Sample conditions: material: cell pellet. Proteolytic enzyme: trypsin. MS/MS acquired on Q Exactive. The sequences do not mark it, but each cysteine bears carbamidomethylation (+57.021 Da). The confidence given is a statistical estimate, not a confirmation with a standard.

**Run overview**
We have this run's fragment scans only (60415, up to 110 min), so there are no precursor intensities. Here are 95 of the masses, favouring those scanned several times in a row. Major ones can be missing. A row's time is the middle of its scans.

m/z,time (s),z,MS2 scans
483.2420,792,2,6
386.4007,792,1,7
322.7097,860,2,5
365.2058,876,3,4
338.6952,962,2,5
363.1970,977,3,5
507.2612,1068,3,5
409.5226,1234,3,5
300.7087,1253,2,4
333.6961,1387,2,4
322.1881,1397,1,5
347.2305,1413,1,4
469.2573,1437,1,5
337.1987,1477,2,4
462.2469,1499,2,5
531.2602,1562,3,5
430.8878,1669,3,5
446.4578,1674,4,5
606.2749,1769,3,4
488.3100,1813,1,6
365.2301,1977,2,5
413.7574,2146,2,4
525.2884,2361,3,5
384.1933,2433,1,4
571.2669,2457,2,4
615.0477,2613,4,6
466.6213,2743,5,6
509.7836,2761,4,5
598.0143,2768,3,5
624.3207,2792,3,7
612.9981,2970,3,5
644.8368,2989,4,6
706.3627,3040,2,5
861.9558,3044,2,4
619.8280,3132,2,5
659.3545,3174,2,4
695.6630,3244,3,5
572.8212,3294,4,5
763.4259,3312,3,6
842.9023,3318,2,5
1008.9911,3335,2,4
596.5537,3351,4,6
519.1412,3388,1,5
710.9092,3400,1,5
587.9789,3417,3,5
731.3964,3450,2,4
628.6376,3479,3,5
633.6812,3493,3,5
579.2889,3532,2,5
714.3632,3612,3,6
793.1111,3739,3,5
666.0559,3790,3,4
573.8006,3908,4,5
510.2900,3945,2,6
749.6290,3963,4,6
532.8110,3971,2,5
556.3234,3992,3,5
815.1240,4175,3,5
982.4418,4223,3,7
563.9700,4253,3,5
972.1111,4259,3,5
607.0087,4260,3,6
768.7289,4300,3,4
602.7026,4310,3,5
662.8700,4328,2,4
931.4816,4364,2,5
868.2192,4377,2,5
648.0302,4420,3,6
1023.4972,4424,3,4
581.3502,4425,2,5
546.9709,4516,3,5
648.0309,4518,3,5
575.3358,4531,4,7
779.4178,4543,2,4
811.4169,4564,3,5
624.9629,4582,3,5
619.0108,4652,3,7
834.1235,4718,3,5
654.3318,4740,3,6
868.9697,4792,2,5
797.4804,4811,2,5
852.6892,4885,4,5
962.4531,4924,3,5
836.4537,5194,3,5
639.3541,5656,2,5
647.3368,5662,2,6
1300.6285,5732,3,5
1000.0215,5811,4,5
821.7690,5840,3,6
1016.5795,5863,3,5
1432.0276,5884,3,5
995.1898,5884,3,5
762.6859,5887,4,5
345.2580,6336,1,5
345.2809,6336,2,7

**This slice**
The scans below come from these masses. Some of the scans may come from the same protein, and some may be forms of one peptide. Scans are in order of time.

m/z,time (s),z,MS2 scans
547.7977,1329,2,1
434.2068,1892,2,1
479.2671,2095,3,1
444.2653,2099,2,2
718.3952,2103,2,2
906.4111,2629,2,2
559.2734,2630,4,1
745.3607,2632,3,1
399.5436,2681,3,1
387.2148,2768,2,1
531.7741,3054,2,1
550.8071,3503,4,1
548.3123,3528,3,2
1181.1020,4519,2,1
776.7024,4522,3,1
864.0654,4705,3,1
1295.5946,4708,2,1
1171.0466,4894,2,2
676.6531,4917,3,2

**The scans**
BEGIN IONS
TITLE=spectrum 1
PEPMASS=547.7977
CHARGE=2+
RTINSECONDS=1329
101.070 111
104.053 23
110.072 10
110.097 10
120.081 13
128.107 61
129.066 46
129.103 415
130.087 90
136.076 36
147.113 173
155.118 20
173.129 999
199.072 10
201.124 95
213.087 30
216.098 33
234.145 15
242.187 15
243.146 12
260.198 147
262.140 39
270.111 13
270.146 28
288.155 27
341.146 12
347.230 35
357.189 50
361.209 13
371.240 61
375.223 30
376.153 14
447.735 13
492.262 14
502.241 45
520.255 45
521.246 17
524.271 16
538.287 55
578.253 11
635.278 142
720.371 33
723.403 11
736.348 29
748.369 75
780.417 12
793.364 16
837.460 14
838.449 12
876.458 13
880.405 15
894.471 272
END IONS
Leading candidate: TVGGGGKYDLK
Estimated confidence: secure, 99%
Source protein: Extracellular solute-binding protein (FUT82_07510, A0AAE6ITW6, Treponema phagedenis)
Interpreted peaks:
ion	m/z
y1+	147.113
y2+	260.198
y3+	375.223
y4+	538.287
y6+	723.403
y7+	780.417
y8+	837.460
y9+	894.471
y9++	447.735
b2+	201.124
b8+	720.371
y1-H2O+	129.103
y1-NH3+	130.087
y2-H2O+	242.187
y9-H2O+	876.458
b7-H2O++	270.146
a2+	173.129
int(GGK)	243.146
immonium Y	136.076

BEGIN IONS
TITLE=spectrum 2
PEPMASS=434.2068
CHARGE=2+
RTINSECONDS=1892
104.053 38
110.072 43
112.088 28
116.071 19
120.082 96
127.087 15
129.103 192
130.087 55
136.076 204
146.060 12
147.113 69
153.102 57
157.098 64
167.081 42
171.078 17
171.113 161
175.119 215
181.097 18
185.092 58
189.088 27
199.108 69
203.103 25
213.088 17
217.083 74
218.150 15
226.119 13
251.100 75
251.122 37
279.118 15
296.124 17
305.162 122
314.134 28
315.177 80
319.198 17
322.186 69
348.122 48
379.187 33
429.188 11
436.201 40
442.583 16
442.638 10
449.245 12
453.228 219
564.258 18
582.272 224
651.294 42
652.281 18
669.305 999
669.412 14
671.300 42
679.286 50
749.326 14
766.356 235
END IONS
Leading candidate: TPSEMFR
Estimated confidence: secure, 99%
Source protein: Extracellular solute-binding protein (FUT82_07510, A0AAE6ITW6, Treponema phagedenis)
Interpreted peaks:
ion	m/z
y1+	175.119
y2+	322.186
y3+	453.228
y4+	582.272
y5+	669.305
y6+	766.356
b2+	199.108
y2-NH3+	305.162
y3-NH3+	436.201
y4-H2O+	564.258
y5-H2O+	651.294
y5-NH3+	652.281
y6-NH3+	749.326
b2-H2O+	181.097
a2+	171.113
int(PS-CO)	157.098
int(PS-H2O)	167.081
int(PS)	185.092
int(SE-CO)	189.088
int(SE)	217.083
int(MF-CO)	251.122
int(MF)	279.118
int(PSE-H2O)	296.124
int(PSE)	314.134
int(SEM)	348.122
immonium M	104.053
immonium R-NH3	112.088
immonium F	120.082

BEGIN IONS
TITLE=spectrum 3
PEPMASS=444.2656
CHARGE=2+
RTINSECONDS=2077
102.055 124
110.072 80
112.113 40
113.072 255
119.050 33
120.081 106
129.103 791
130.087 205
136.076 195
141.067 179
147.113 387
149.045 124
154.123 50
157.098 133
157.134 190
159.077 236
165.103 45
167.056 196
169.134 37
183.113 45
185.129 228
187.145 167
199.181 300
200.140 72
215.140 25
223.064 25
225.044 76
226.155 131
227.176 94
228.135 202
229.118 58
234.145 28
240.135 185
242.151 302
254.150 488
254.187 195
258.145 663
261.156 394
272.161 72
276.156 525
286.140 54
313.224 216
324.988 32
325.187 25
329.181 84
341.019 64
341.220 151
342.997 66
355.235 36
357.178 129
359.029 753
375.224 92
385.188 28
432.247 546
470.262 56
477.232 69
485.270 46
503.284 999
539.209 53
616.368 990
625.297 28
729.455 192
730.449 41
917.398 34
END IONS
Leading candidate: GTILAGVEK
Estimated confidence: secure, 99%
Source protein: Extracellular solute-binding protein (FUT82_07510, A0AAE6ITW6, Treponema phagedenis)
Interpreted peaks:
ion	m/z
y1+	147.113
y2+	276.156
y3+	375.224
y4+	432.247
y5+	503.284
y6+	616.368
y7+	729.455
b2+	159.077
b3+	272.161
y1-H2O+	129.103
y1-NH3+	130.087
y2-H2O+	258.145
y5-H2O+	485.270
b2-H2O+	141.067
b3-H2O+	254.150
int(GV)	157.098
int(LA-CO)	157.134
int(LA)	185.129
int(TI-CO)	187.145
int(IL-CO)	199.181
int(TI)	215.140
int(IL)	227.176
int(AGV)	228.135
int(VE)	229.118
int(LAG)	242.151
int(GVE)	286.140
int(LAGV)	341.220
int(ILAG)	355.235
int(AGVE)	357.178
immonium E	102.055

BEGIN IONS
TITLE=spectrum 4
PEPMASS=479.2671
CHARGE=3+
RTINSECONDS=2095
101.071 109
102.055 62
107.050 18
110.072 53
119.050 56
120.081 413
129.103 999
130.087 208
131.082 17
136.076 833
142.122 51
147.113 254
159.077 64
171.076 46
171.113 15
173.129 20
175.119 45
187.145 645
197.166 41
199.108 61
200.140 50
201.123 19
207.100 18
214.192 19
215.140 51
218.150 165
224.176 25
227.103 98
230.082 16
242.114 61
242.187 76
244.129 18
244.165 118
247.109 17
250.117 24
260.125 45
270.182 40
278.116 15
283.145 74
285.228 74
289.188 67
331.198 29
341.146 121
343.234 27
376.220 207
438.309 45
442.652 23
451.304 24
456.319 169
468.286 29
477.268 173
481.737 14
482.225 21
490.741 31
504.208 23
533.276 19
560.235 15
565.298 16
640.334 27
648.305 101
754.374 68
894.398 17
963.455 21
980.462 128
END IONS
Leading candidate: TIKIPENYTSAAK
Estimated confidence: secure, 99%
Source protein: Extracellular solute-binding protein (FUT82_07510, A0AAE6ITW6, Treponema phagedenis)
Interpreted peaks:
ion	m/z
y1+	147.113
y2+	218.150
y3+	289.188
y4+	376.220
y5+	477.268
y6+	640.334
y7+	754.374
y9+	980.462
y9++	490.741
b2+	215.140
b3+	343.234
b4+	456.319
y1-H2O+	129.103
y1-NH3+	130.087
y2-H2O+	200.140
y2-NH3+	201.123
y9-H2O++	481.737
y9-NH3++	482.225
b4-H2O+	438.309
b10-H2O++	565.298
a2+	187.145
int(SA-CO)	131.082
int(SA)	159.077
int(PE-CO)	199.108
int(IK-CO)	214.192
int(PE)	227.103
int(TSA-H2O)	242.114
int(IK)	242.187
int(NY-CO)	250.117
int(TSA)	260.125
int(NY)	278.116
int(PEN)	341.146
int(KIPE)	468.286
int(PENY)	504.208
immonium E	102.055
immonium Y	136.076

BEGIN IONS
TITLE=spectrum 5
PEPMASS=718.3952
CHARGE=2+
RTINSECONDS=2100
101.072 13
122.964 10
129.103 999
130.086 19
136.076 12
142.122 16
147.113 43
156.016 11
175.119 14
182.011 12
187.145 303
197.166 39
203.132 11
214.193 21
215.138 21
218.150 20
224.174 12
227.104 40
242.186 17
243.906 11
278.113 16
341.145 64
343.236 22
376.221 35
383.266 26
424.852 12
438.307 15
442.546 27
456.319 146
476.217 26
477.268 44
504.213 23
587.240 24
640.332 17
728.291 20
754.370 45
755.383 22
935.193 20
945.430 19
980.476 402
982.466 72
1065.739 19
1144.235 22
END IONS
Same neutral mass as scan 4, at another charge and at about the same time. Shared peaks include scan 4's b4+, y1+, y2+, y4+, y5+, y6+, y7+ and y9+.
Leading candidate: TIKIPENYTSAAK
Estimated confidence: secure, 99%
Source protein: Extracellular solute-binding protein (FUT82_07510, A0AAE6ITW6, Treponema phagedenis)
Interpreted peaks:
ion	m/z
y1+	147.113
y2+	218.150
y4+	376.221
y5+	477.268
y6+	640.332
y7+	754.370
y9+	980.476
b2+	215.138
b3+	343.236
b4+	456.319
y1-H2O+	129.103
y1-NH3+	130.086
b4-H2O+	438.307
a2+	187.145
int(IK-CO)	214.193
int(PE)	227.104
int(IK)	242.186
int(NY)	278.113
int(PEN)	341.145
int(PENY)	504.213
immonium Y	136.076

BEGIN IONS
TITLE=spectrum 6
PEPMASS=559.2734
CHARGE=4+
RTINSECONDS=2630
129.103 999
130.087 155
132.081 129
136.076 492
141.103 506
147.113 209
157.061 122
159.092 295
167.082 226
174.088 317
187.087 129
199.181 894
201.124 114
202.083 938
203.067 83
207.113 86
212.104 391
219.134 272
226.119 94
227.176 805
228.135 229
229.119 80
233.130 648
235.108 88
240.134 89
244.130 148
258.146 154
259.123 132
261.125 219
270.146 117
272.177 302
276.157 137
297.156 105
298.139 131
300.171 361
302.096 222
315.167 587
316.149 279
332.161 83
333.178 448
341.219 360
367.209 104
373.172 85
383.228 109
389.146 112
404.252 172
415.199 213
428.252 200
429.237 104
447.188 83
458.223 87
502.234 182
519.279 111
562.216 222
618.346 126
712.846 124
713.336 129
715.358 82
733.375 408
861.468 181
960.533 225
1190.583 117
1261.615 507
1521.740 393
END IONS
Leading candidate: LWDSPNPYADDVKDVDKEK
Estimated confidence: secure, 99%
Source protein: Extracellular solute-binding protein (FUT82_07510, A0AAE6ITW6, Treponema phagedenis)
Interpreted peaks:
ion	m/z
y1+	147.113
y2+	276.157
y3+	404.252
y4+	519.279
y5+	618.346
y6+	733.375
y7+	861.468
y8+	960.533
y10+	1190.583
y11+	1261.615
y12++	712.846
y13+	1521.740
b2+	300.171
b3+	415.199
b4+	502.234
b6+	713.336
y1-H2O+	129.103
y1-NH3+	130.087
y2-H2O+	258.146
y6-H2O+	715.358
a2+	272.177
int(ADD)	302.096
int(PYA)	332.161
int(DKE)	373.172
int(WDS)	389.146
int(PYAD)	447.188
int(DDVK)	458.223
int(PYADD)	562.216
immonium Y	136.076
immonium W	159.092

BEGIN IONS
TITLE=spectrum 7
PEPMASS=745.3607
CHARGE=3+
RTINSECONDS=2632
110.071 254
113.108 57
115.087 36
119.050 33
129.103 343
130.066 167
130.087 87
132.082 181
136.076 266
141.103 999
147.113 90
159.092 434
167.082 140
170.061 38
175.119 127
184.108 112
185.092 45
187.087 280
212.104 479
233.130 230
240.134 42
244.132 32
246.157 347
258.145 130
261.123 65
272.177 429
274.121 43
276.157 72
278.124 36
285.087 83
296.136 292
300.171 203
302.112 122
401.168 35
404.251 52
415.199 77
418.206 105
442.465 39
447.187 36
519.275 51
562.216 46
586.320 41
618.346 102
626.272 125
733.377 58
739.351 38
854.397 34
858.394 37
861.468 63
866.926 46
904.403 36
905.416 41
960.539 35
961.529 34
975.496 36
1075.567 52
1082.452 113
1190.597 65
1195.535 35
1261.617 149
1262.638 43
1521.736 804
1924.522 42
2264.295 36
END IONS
Same neutral mass as scan 6, in a different charge state and at about the same time. Shared peaks include that scan's y4+, y5+, y6+, y7+, y8+, y10+, y11+ and y13+.
Leading candidate: LWDSPNPYADDVKDVDKEK
Estimated confidence: secure, 98%
Source protein: Extracellular solute-binding protein (FUT82_07510, A0AAE6ITW6, Treponema phagedenis)
Interpreted peaks:
ion	m/z
y1+	147.113
y2+	276.157
y3+	404.251
y4+	519.275
y5+	618.346
y6+	733.377
y7+	861.468
y8+	960.539
y9+	1075.567
y10+	1190.597
y11+	1261.617
y13+	1521.736
y15++	866.926
b2+	300.171
b3+	415.199
b15++	858.394
y1-H2O+	129.103
y1-NH3+	130.087
y2-H2O+	258.145
y2-NH3++	130.066
a2+	272.177
parent-H2O+++	739.351
int(ADDV)	401.168
int(PYAD)	447.187
int(PYADD)	562.216
immonium Y	136.076
immonium W	159.092

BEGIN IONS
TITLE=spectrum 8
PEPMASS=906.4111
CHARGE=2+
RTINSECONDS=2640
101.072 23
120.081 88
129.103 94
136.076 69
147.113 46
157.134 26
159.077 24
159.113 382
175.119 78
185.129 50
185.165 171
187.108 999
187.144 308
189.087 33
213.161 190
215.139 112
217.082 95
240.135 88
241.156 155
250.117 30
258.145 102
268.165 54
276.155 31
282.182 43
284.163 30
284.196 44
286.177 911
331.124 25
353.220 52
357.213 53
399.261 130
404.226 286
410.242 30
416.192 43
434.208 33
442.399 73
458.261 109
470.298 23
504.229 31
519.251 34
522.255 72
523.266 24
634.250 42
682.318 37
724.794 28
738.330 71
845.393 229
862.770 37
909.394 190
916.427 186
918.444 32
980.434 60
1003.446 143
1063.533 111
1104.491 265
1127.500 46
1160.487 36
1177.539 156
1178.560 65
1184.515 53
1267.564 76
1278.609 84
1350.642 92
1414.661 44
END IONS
Leading candidate: TLSENYTSAYYDTGAR
Estimated confidence: secure, 99%
Source protein: Extracellular solute-binding protein (FUT82_07510, A0AAE6ITW6, Treponema phagedenis)
Interpreted peaks:
ion	m/z
y1+	175.119
y4+	404.226
y5+	519.251
y6+	682.318
y7+	845.393
y8+	916.427
y9+	1003.446
y10+	1104.491
y11+	1267.564
b2+	215.139
b3-H2O+	284.163
a2+	187.144
int(SEN)	331.124
immonium Y	136.076
Likely also present: SVVIATGGFAGNSEM(+15.99)VEK [z=2] - y1+ 147.113, b2+ 187.108, y2+ 276.155, b3+ 286.177, b4+ 399.261, b5+ 470.298, y6+ 738.330, y8+ 909.394, y9+ 980.434, y10+ 1127.500

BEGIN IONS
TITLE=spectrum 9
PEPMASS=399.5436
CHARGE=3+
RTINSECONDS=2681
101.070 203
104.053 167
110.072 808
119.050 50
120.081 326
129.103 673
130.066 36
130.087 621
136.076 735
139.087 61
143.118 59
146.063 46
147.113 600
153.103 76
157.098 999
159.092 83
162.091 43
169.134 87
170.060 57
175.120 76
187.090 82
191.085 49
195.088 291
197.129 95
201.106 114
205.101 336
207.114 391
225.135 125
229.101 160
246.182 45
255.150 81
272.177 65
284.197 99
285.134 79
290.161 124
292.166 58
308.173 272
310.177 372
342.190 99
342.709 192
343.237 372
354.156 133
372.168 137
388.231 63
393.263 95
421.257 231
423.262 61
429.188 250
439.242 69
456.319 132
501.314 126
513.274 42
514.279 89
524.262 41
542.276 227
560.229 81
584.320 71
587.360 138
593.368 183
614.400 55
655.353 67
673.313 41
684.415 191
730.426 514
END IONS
Leading candidate: TMSFHGLIYK
Estimated confidence: secure, 99%
Source protein: Extracellular solute-binding protein (FUT82_07510, A0AAE6ITW6, Treponema phagedenis)
Interpreted peaks:
ion	m/z
y1+	147.113
y2+	310.177
y3+	423.262
y5+	593.368
y6+	730.426
y1-H2O+	129.103
y1-NH3+	130.087
y2-H2O+	292.166
a2+	205.101
int(GLI)	284.197
int(HGL)	308.173
int(SFH-H2O)	354.156
int(SFH)	372.168
int(HGLI)	421.257
int(SFHG)	429.188
immonium M	104.053
immonium H	110.072
immonium F	120.081
immonium Y	136.076
Likely also present: IPMLPVK [z=2] - y2+ 246.182, y3+ 343.237, y4+ 456.319, y5+ 587.360, y6+ 684.415

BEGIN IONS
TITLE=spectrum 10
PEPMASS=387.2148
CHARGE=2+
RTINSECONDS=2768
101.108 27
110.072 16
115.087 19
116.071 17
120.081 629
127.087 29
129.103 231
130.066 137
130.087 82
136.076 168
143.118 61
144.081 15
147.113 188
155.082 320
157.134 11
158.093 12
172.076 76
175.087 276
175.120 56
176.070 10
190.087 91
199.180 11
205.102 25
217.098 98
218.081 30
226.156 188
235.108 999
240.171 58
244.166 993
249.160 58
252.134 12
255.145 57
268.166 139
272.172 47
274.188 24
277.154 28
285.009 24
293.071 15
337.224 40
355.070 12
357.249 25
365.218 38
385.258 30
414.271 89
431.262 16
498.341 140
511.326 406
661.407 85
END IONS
Leading candidate: DFPGIPK
Estimated confidence: secure, 99%
Source protein: Extracellular solute-binding protein (FUT82_07510, A0AAE6ITW6, Treponema phagedenis)
Interpreted peaks:
ion	m/z
y1+	147.113
y2+	244.166
y3+	357.249
y4+	414.271
y5+	511.326
y1-H2O+	129.103
y1-NH3+	130.087
y2-H2O+	226.156
a2+	235.108
int(PG-CO)	127.087
int(PG)	155.082
int(PGI)	268.166
int(PGIP)	365.218
immonium K	101.108
immonium F	120.081

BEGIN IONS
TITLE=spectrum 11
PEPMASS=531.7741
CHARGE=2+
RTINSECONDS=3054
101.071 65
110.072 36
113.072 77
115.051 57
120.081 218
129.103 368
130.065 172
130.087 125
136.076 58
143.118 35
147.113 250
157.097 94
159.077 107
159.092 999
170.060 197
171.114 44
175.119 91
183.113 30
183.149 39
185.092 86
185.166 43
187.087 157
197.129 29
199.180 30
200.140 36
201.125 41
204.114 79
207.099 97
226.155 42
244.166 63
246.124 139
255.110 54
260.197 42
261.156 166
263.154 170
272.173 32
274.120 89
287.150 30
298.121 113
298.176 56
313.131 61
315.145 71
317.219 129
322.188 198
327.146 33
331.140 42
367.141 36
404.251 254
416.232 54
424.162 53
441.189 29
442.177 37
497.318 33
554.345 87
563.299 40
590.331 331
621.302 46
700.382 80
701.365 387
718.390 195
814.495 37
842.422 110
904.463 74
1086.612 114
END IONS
Leading candidate: ASWQWSGLK
Estimated confidence: secure, 99%
Source protein: Extracellular solute-binding protein (FUT82_07510, A0AAE6ITW6, Treponema phagedenis)
Interpreted peaks:
ion	m/z
y1+	147.113
y2+	260.197
y3+	317.219
y4+	404.251
y5+	590.331
y6+	718.390
y7+	904.463
b2+	159.077
y1-H2O+	129.103
y1-NH3+	130.087
y6-H2O+	700.382
y6-NH3+	701.365
b3-H2O+	327.146
int(GL-CO)	143.118
int(GL)	171.114
int(SW-CO)	246.124
int(SW)	274.120
int(WQ-CO)	287.150
int(WSG-H2O)	313.131
int(WQ)	315.145
int(WSG)	331.140
immonium Q	101.071
immonium W	159.092
Likely also present: SPILVGGGTIFGPKPR [z=3] - y1+ 175.119, b2+ 185.092, y2+ 272.173, b3+ 298.176, y4+ 497.318, y5+ 554.345, y7+ 814.495, y11+ 1086.612

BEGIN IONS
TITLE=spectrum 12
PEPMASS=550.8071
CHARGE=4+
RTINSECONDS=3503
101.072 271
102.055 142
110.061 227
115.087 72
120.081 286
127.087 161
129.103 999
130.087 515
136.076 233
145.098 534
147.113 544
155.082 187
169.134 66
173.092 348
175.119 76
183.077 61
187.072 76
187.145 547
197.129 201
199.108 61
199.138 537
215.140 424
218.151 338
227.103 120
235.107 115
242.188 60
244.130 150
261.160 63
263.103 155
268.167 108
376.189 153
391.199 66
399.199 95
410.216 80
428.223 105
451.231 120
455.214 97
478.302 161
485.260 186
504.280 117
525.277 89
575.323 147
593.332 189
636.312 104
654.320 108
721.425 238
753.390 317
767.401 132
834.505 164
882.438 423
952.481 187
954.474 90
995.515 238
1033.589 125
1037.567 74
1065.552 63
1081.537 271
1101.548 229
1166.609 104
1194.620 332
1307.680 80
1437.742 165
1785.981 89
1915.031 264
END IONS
Leading candidate: ATLEAARPEIDAQIKDFLAK
Estimated confidence: secure, 99%
Source protein: Extracellular solute-binding protein (FUT82_07510, A0AAE6ITW6, Treponema phagedenis)
Interpreted peaks:
ion	m/z
y1+	147.113
y2+	218.151
y4+	478.302
y5+	593.332
y6+	721.425
y7+	834.505
y16+	1785.981
y17+	1915.031
b2+	173.092
y1-H2O+	129.103
y1-NH3+	130.087
y5-H2O+	575.323
b2-H2O+	155.082
b3-H2O+	268.167
a2+	145.098
int(DFL)	376.189
int(KDF)	391.199
int(EAAR)	428.223
int(PEID)	455.214
int(IKDF)	504.280
immonium Q	101.072
immonium E	102.055
immonium F	120.081

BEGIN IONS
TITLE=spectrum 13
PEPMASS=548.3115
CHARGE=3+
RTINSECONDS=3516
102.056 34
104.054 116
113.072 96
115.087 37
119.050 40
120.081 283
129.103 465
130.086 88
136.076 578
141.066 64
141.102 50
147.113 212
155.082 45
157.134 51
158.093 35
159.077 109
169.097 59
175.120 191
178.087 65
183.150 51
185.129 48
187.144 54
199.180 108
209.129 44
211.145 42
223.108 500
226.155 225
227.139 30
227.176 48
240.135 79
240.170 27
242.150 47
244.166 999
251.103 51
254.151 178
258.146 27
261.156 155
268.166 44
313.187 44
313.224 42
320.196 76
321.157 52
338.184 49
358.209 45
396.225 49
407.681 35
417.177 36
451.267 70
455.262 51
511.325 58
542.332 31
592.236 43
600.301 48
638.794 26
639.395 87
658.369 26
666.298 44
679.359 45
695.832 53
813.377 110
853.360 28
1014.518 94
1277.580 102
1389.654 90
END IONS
Leading candidate: GTILAGVEKDFPGIPK at M+1
Estimated confidence: favoured, 80%
Source protein: Extracellular solute-binding protein (FUT82_07510, A0AAE6ITW6, Treponema phagedenis), if the peptide is right
Interpreted peaks:
ion	m/z
y1+	147.113
y2+	244.166
y5+	511.325
y8++	451.267
b2+	159.077
y1-H2O+	129.103
y1-NH3+	130.086
y2-H2O+	226.155
y2-NH3+	227.139
b2-H2O+	141.066
b3-H2O+	254.151
int(LAG)	242.150
int(PGI)	268.166
int(DFPG)	417.177
immonium E	102.056
immonium F	120.081

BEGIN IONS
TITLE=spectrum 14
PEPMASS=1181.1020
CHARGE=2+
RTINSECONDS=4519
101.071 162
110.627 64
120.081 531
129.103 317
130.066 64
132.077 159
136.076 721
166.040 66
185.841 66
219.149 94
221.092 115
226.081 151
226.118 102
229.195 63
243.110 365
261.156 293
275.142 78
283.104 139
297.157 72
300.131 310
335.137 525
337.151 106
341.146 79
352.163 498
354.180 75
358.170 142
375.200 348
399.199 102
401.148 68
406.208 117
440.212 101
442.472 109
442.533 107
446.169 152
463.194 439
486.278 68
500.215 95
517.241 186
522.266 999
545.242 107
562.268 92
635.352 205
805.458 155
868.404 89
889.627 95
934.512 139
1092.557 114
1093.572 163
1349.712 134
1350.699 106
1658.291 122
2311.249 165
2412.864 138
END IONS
Leading candidate: YGNQVFGFVTGVGTEGLIFNNK
Estimated confidence: secure, 99%
Source protein: Extracellular solute-binding protein (FUT82_07510, A0AAE6ITW6, Treponema phagedenis)
Interpreted peaks:
ion	m/z
y2+	261.156
y3+	375.200
y4+	522.266
y5+	635.352
y7+	805.458
y8+	934.512
y10+	1092.557
y13+	1349.712
b2+	221.092
b3+	335.137
b4+	463.194
b5+	562.268
y1-H2O+	129.103
y3-NH3+	358.170
b4-NH3+	446.169
b5-NH3+	545.242
int(NQ)	243.110
int(GNQ)	300.131
int(GNQV)	399.199
immonium Q	101.071
immonium F	120.081
immonium Y	136.076

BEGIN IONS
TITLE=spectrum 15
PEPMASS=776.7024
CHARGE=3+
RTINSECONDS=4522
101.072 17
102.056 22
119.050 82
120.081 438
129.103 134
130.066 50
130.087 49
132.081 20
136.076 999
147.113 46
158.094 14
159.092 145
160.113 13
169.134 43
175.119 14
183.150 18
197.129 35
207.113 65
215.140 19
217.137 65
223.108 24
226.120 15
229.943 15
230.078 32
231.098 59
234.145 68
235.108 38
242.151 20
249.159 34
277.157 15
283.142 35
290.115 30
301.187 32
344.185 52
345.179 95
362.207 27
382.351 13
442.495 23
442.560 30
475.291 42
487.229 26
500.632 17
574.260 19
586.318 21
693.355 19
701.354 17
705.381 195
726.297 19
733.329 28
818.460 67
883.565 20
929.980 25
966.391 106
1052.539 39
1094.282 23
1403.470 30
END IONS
Leading candidate: DGKWSYNDFYAYLTELQSK
Estimated confidence: secure, 99%
Source protein: Extracellular solute-binding protein (FUT82_07510, A0AAE6ITW6, Treponema phagedenis)
Interpreted peaks:
ion	m/z
y1+	147.113
y2+	234.145
y3+	362.207
y4+	475.291
y6+	705.381
y7+	818.460
b4+	487.229
b5+	574.260
b8+	966.391
y1-H2O+	129.103
y1-NH3+	130.087
y3-NH3+	345.179
y5-H2O+	586.318
y6-H2O++	344.185
b3-H2O+	283.142
int(LT-H2O)	197.129
int(YA-CO)	207.113
int(LT)	215.140
int(ND)	230.078
int(TE)	231.098
int(YA)	235.108
int(LQ)	242.151
int(YL-CO)	249.159
int(YL)	277.157
immonium Q	101.072
immonium E	102.056
immonium F	120.081
immonium Y	136.076
immonium W	159.092

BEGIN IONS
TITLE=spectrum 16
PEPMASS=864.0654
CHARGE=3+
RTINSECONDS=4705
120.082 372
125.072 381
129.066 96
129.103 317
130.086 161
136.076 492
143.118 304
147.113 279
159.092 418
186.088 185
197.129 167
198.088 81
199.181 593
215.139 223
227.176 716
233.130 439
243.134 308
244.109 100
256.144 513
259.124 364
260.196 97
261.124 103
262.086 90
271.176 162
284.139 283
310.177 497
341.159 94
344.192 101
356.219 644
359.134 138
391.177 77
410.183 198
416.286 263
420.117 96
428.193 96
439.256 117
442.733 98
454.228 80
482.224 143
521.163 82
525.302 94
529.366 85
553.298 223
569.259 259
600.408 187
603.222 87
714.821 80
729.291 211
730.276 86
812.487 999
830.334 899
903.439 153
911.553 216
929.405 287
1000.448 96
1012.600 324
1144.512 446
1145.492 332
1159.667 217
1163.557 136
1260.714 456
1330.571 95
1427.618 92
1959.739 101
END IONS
Leading candidate: GAGIDWGFVPYPWGSAVTCSGDYK
Estimated confidence: secure, 99%
Source protein: Extracellular solute-binding protein (FUT82_07510, A0AAE6ITW6, Treponema phagedenis)
Interpreted peaks:
ion	m/z
y1+	147.113
y2+	310.177
y4+	482.224
y5+	569.259
y6+	729.291
y7+	830.334
y8+	929.405
y9+	1000.448
y12+	1330.571
y13+	1427.618
b2+	129.066
b3+	186.088
b9+	903.439
b11+	1163.557
y1-H2O+	129.103
y1-NH3+	130.086
int(PWG)	341.159
int(DWG)	359.134
int(WGF)	391.177
int(CSGD)	420.117
int(PWGS)	428.193
immonium F	120.082
immonium Y	136.076
immonium W	159.092
Likely also present: ILEITFTVPDAIGVLK [z=2] - b2+ 227.176, y2+ 260.196, b3+ 356.219, y4+ 416.286, y6+ 600.408, y8+ 812.487, y9+ 911.553, y10+ 1012.600

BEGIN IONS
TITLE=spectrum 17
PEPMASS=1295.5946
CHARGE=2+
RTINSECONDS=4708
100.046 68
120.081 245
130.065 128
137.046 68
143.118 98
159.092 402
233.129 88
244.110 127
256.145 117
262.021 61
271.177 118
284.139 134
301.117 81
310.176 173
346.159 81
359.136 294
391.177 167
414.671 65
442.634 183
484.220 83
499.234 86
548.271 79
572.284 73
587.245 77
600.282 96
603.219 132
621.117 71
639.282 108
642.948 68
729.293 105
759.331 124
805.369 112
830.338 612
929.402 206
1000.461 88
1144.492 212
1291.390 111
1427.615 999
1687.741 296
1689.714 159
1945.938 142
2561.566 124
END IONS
The same neutral mass as scan 16, at another charge and at about the same time. Recurring here: scan 16's y2+, y6+, y7+, y8+ and y13+.
Leading candidate: GAGIDWGFVPYPWGSAVTCSGDYK
Estimated confidence: probable, 90%
Source protein: Extracellular solute-binding protein (FUT82_07510, A0AAE6ITW6, Treponema phagedenis)
Interpreted peaks:
ion	m/z
y2+	310.176
y6+	729.293
y7+	830.338
y8+	929.402
y11+	1144.492
y13+	1427.615
y15+	1687.741
b6+	600.282
b7-H2O+	639.282
a6+	572.284
int(WG)	244.110
int(PW-CO)	256.145
int(PW)	284.139
int(DWG)	359.136
int(WGF)	391.177
immonium F	120.081
immonium W	159.092

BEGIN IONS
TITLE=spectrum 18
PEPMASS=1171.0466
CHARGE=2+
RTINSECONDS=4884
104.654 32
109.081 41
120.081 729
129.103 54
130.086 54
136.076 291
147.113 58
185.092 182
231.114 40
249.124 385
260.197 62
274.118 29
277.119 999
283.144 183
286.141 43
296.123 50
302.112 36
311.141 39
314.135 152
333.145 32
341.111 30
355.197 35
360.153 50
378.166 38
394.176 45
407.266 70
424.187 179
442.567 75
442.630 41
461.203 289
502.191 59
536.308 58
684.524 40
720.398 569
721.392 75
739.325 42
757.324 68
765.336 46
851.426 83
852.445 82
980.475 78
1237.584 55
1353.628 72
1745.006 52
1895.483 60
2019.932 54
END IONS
Leading candidate: FEFYTTTVDWAEMPSEFIK
Estimated confidence: secure, 99%
Source protein: Extracellular solute-binding protein (FUT82_07510, A0AAE6ITW6, Treponema phagedenis)
Interpreted peaks:
ion	m/z
y1+	147.113
y2+	260.197
y3+	407.266
y4+	536.308
y6+	720.398
y7+	851.426
y8+	980.475
y10+	1237.584
b2+	277.119
b3+	424.187
y1-H2O+	129.103
y1-NH3+	130.086
a2+	249.124
int(PS)	185.092
int(DW-CO)	274.118
int(FY-CO)	283.144
int(PSE-H2O)	296.123
int(DW)	302.112
int(FY)	311.141
int(PSE)	314.135
int(PSEF)	461.203
int(DWAE)	502.191
immonium F	120.081
immonium Y	136.076

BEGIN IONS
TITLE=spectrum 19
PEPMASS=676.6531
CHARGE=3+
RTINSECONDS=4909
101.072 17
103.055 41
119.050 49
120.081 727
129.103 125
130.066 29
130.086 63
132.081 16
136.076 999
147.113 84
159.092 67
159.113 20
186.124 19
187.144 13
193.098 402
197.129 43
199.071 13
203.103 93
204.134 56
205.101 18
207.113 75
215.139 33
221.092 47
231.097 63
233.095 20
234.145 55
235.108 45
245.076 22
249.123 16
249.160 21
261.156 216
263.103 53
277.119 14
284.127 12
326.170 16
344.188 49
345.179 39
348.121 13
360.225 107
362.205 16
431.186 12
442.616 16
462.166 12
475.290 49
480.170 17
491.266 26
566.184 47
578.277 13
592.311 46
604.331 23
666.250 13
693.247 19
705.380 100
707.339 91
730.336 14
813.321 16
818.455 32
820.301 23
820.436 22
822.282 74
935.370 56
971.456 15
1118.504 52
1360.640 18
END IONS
Compared with scan 15, this peptide measures about 300.15 Da lighter. The peaks in common include that scan's y1+, y2+, y3+, y4+, y6+ and y7+. Shifted by that mass: that scan's b8+ to 666.250 (b5+ here).
Leading candidate: WSYNDFYAYLTELQSK
Estimated confidence: secure, 99%
Source protein: Extracellular solute-binding protein (FUT82_07510, A0AAE6ITW6, Treponema phagedenis)
Interpreted peaks:
ion	m/z
y1+	147.113
y2+	234.145
y3+	362.205
y4+	475.290
y5+	604.331
y6+	705.380
y7+	818.455
y8++	491.266
b5+	666.250
b6+	813.321
y1-H2O+	129.103
y1-NH3+	130.086
y3-NH3+	345.179
int(LT-CO)	187.144
int(LT-H2O)	197.129
int(TE-CO)	203.103
int(YA-CO)	207.113
int(LT)	215.139
int(TE)	231.097
int(YA)	235.108
int(DF)	263.103
int(SYND)	480.170
immonium Q	101.072
immonium F	120.081
immonium Y	136.076
immonium W	159.092

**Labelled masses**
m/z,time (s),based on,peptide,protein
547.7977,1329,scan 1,TVGGGGKYDLK,Extracellular solute-binding protein (A0AAE6ITW6)
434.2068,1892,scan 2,TPSEMFR,Extracellular solute-binding protein (A0AAE6ITW6)
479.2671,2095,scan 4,TIKIPENYTSAAK,Extracellular solute-binding protein (A0AAE6ITW6)
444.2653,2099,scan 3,GTILAGVEK,Extracellular solute-binding protein (A0AAE6ITW6)
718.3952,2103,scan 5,TIKIPENYTSAAK,Extracellular solute-binding protein (A0AAE6ITW6)
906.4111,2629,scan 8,TLSENYTSAYYDTGAR,Extracellular solute-binding protein (A0AAE6ITW6)
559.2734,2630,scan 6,LWDSPNPYADDVKDVDKEK,Extracellular solute-binding protein (A0AAE6ITW6)
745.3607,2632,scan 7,LWDSPNPYADDVKDVDKEK,Extracellular solute-binding protein (A0AAE6ITW6)
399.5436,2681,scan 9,TMSFHGLIYK,Extracellular solute-binding protein (A0AAE6ITW6)
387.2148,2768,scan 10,DFPGIPK,Extracellular solute-binding protein (A0AAE6ITW6)
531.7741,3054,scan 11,ASWQWSGLK,Extracellular solute-binding protein (A0AAE6ITW6)
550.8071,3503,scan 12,ATLEAARPEIDAQIKDFLAK,Extracellular solute-binding protein (A0AAE6ITW6)
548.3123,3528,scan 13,GTILAGVEKDFPGIPK at M+1 (uncertain),"Extracellular solute-binding protein (A0AAE6ITW6), if the peptide is right"
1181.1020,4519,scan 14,YGNQVFGFVTGVGTEGLIFNNK,Extracellular solute-binding protein (A0AAE6ITW6)
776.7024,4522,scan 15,DGKWSYNDFYAYLTELQSK,Extracellular solute-binding protein (A0AAE6ITW6)
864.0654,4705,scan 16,GAGIDWGFVPYPWGSAVTCSGDYK,Extracellular solute-binding protein (A0AAE6ITW6)
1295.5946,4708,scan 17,GAGIDWGFVPYPWGSAVTCSGDYK,Extracellular solute-binding protein (A0AAE6ITW6)
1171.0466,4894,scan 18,FEFYTTTVDWAEMPSEFIK,Extracellular solute-binding protein (A0AAE6ITW6)
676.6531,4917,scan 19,WSYNDFYAYLTELQSK,Extracellular solute-binding protein (A0AAE6ITW6)

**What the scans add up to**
- Scans 1, 2, 3, 4, 5, 6, 7, 8, 9, 10, 11, 12, 14, 15, 16, 17, 18 and 19: 15 peptides of Extracellular solute-binding protein (FUT82_07510, A0AAE6ITW6, Treponema phagedenis). These scans cover residues 27-37, 45-63, 79-97, 135-169, 179-204, 294-358, 440-449 and 459-478 of its 478 residues. Scan 13 may belong here too.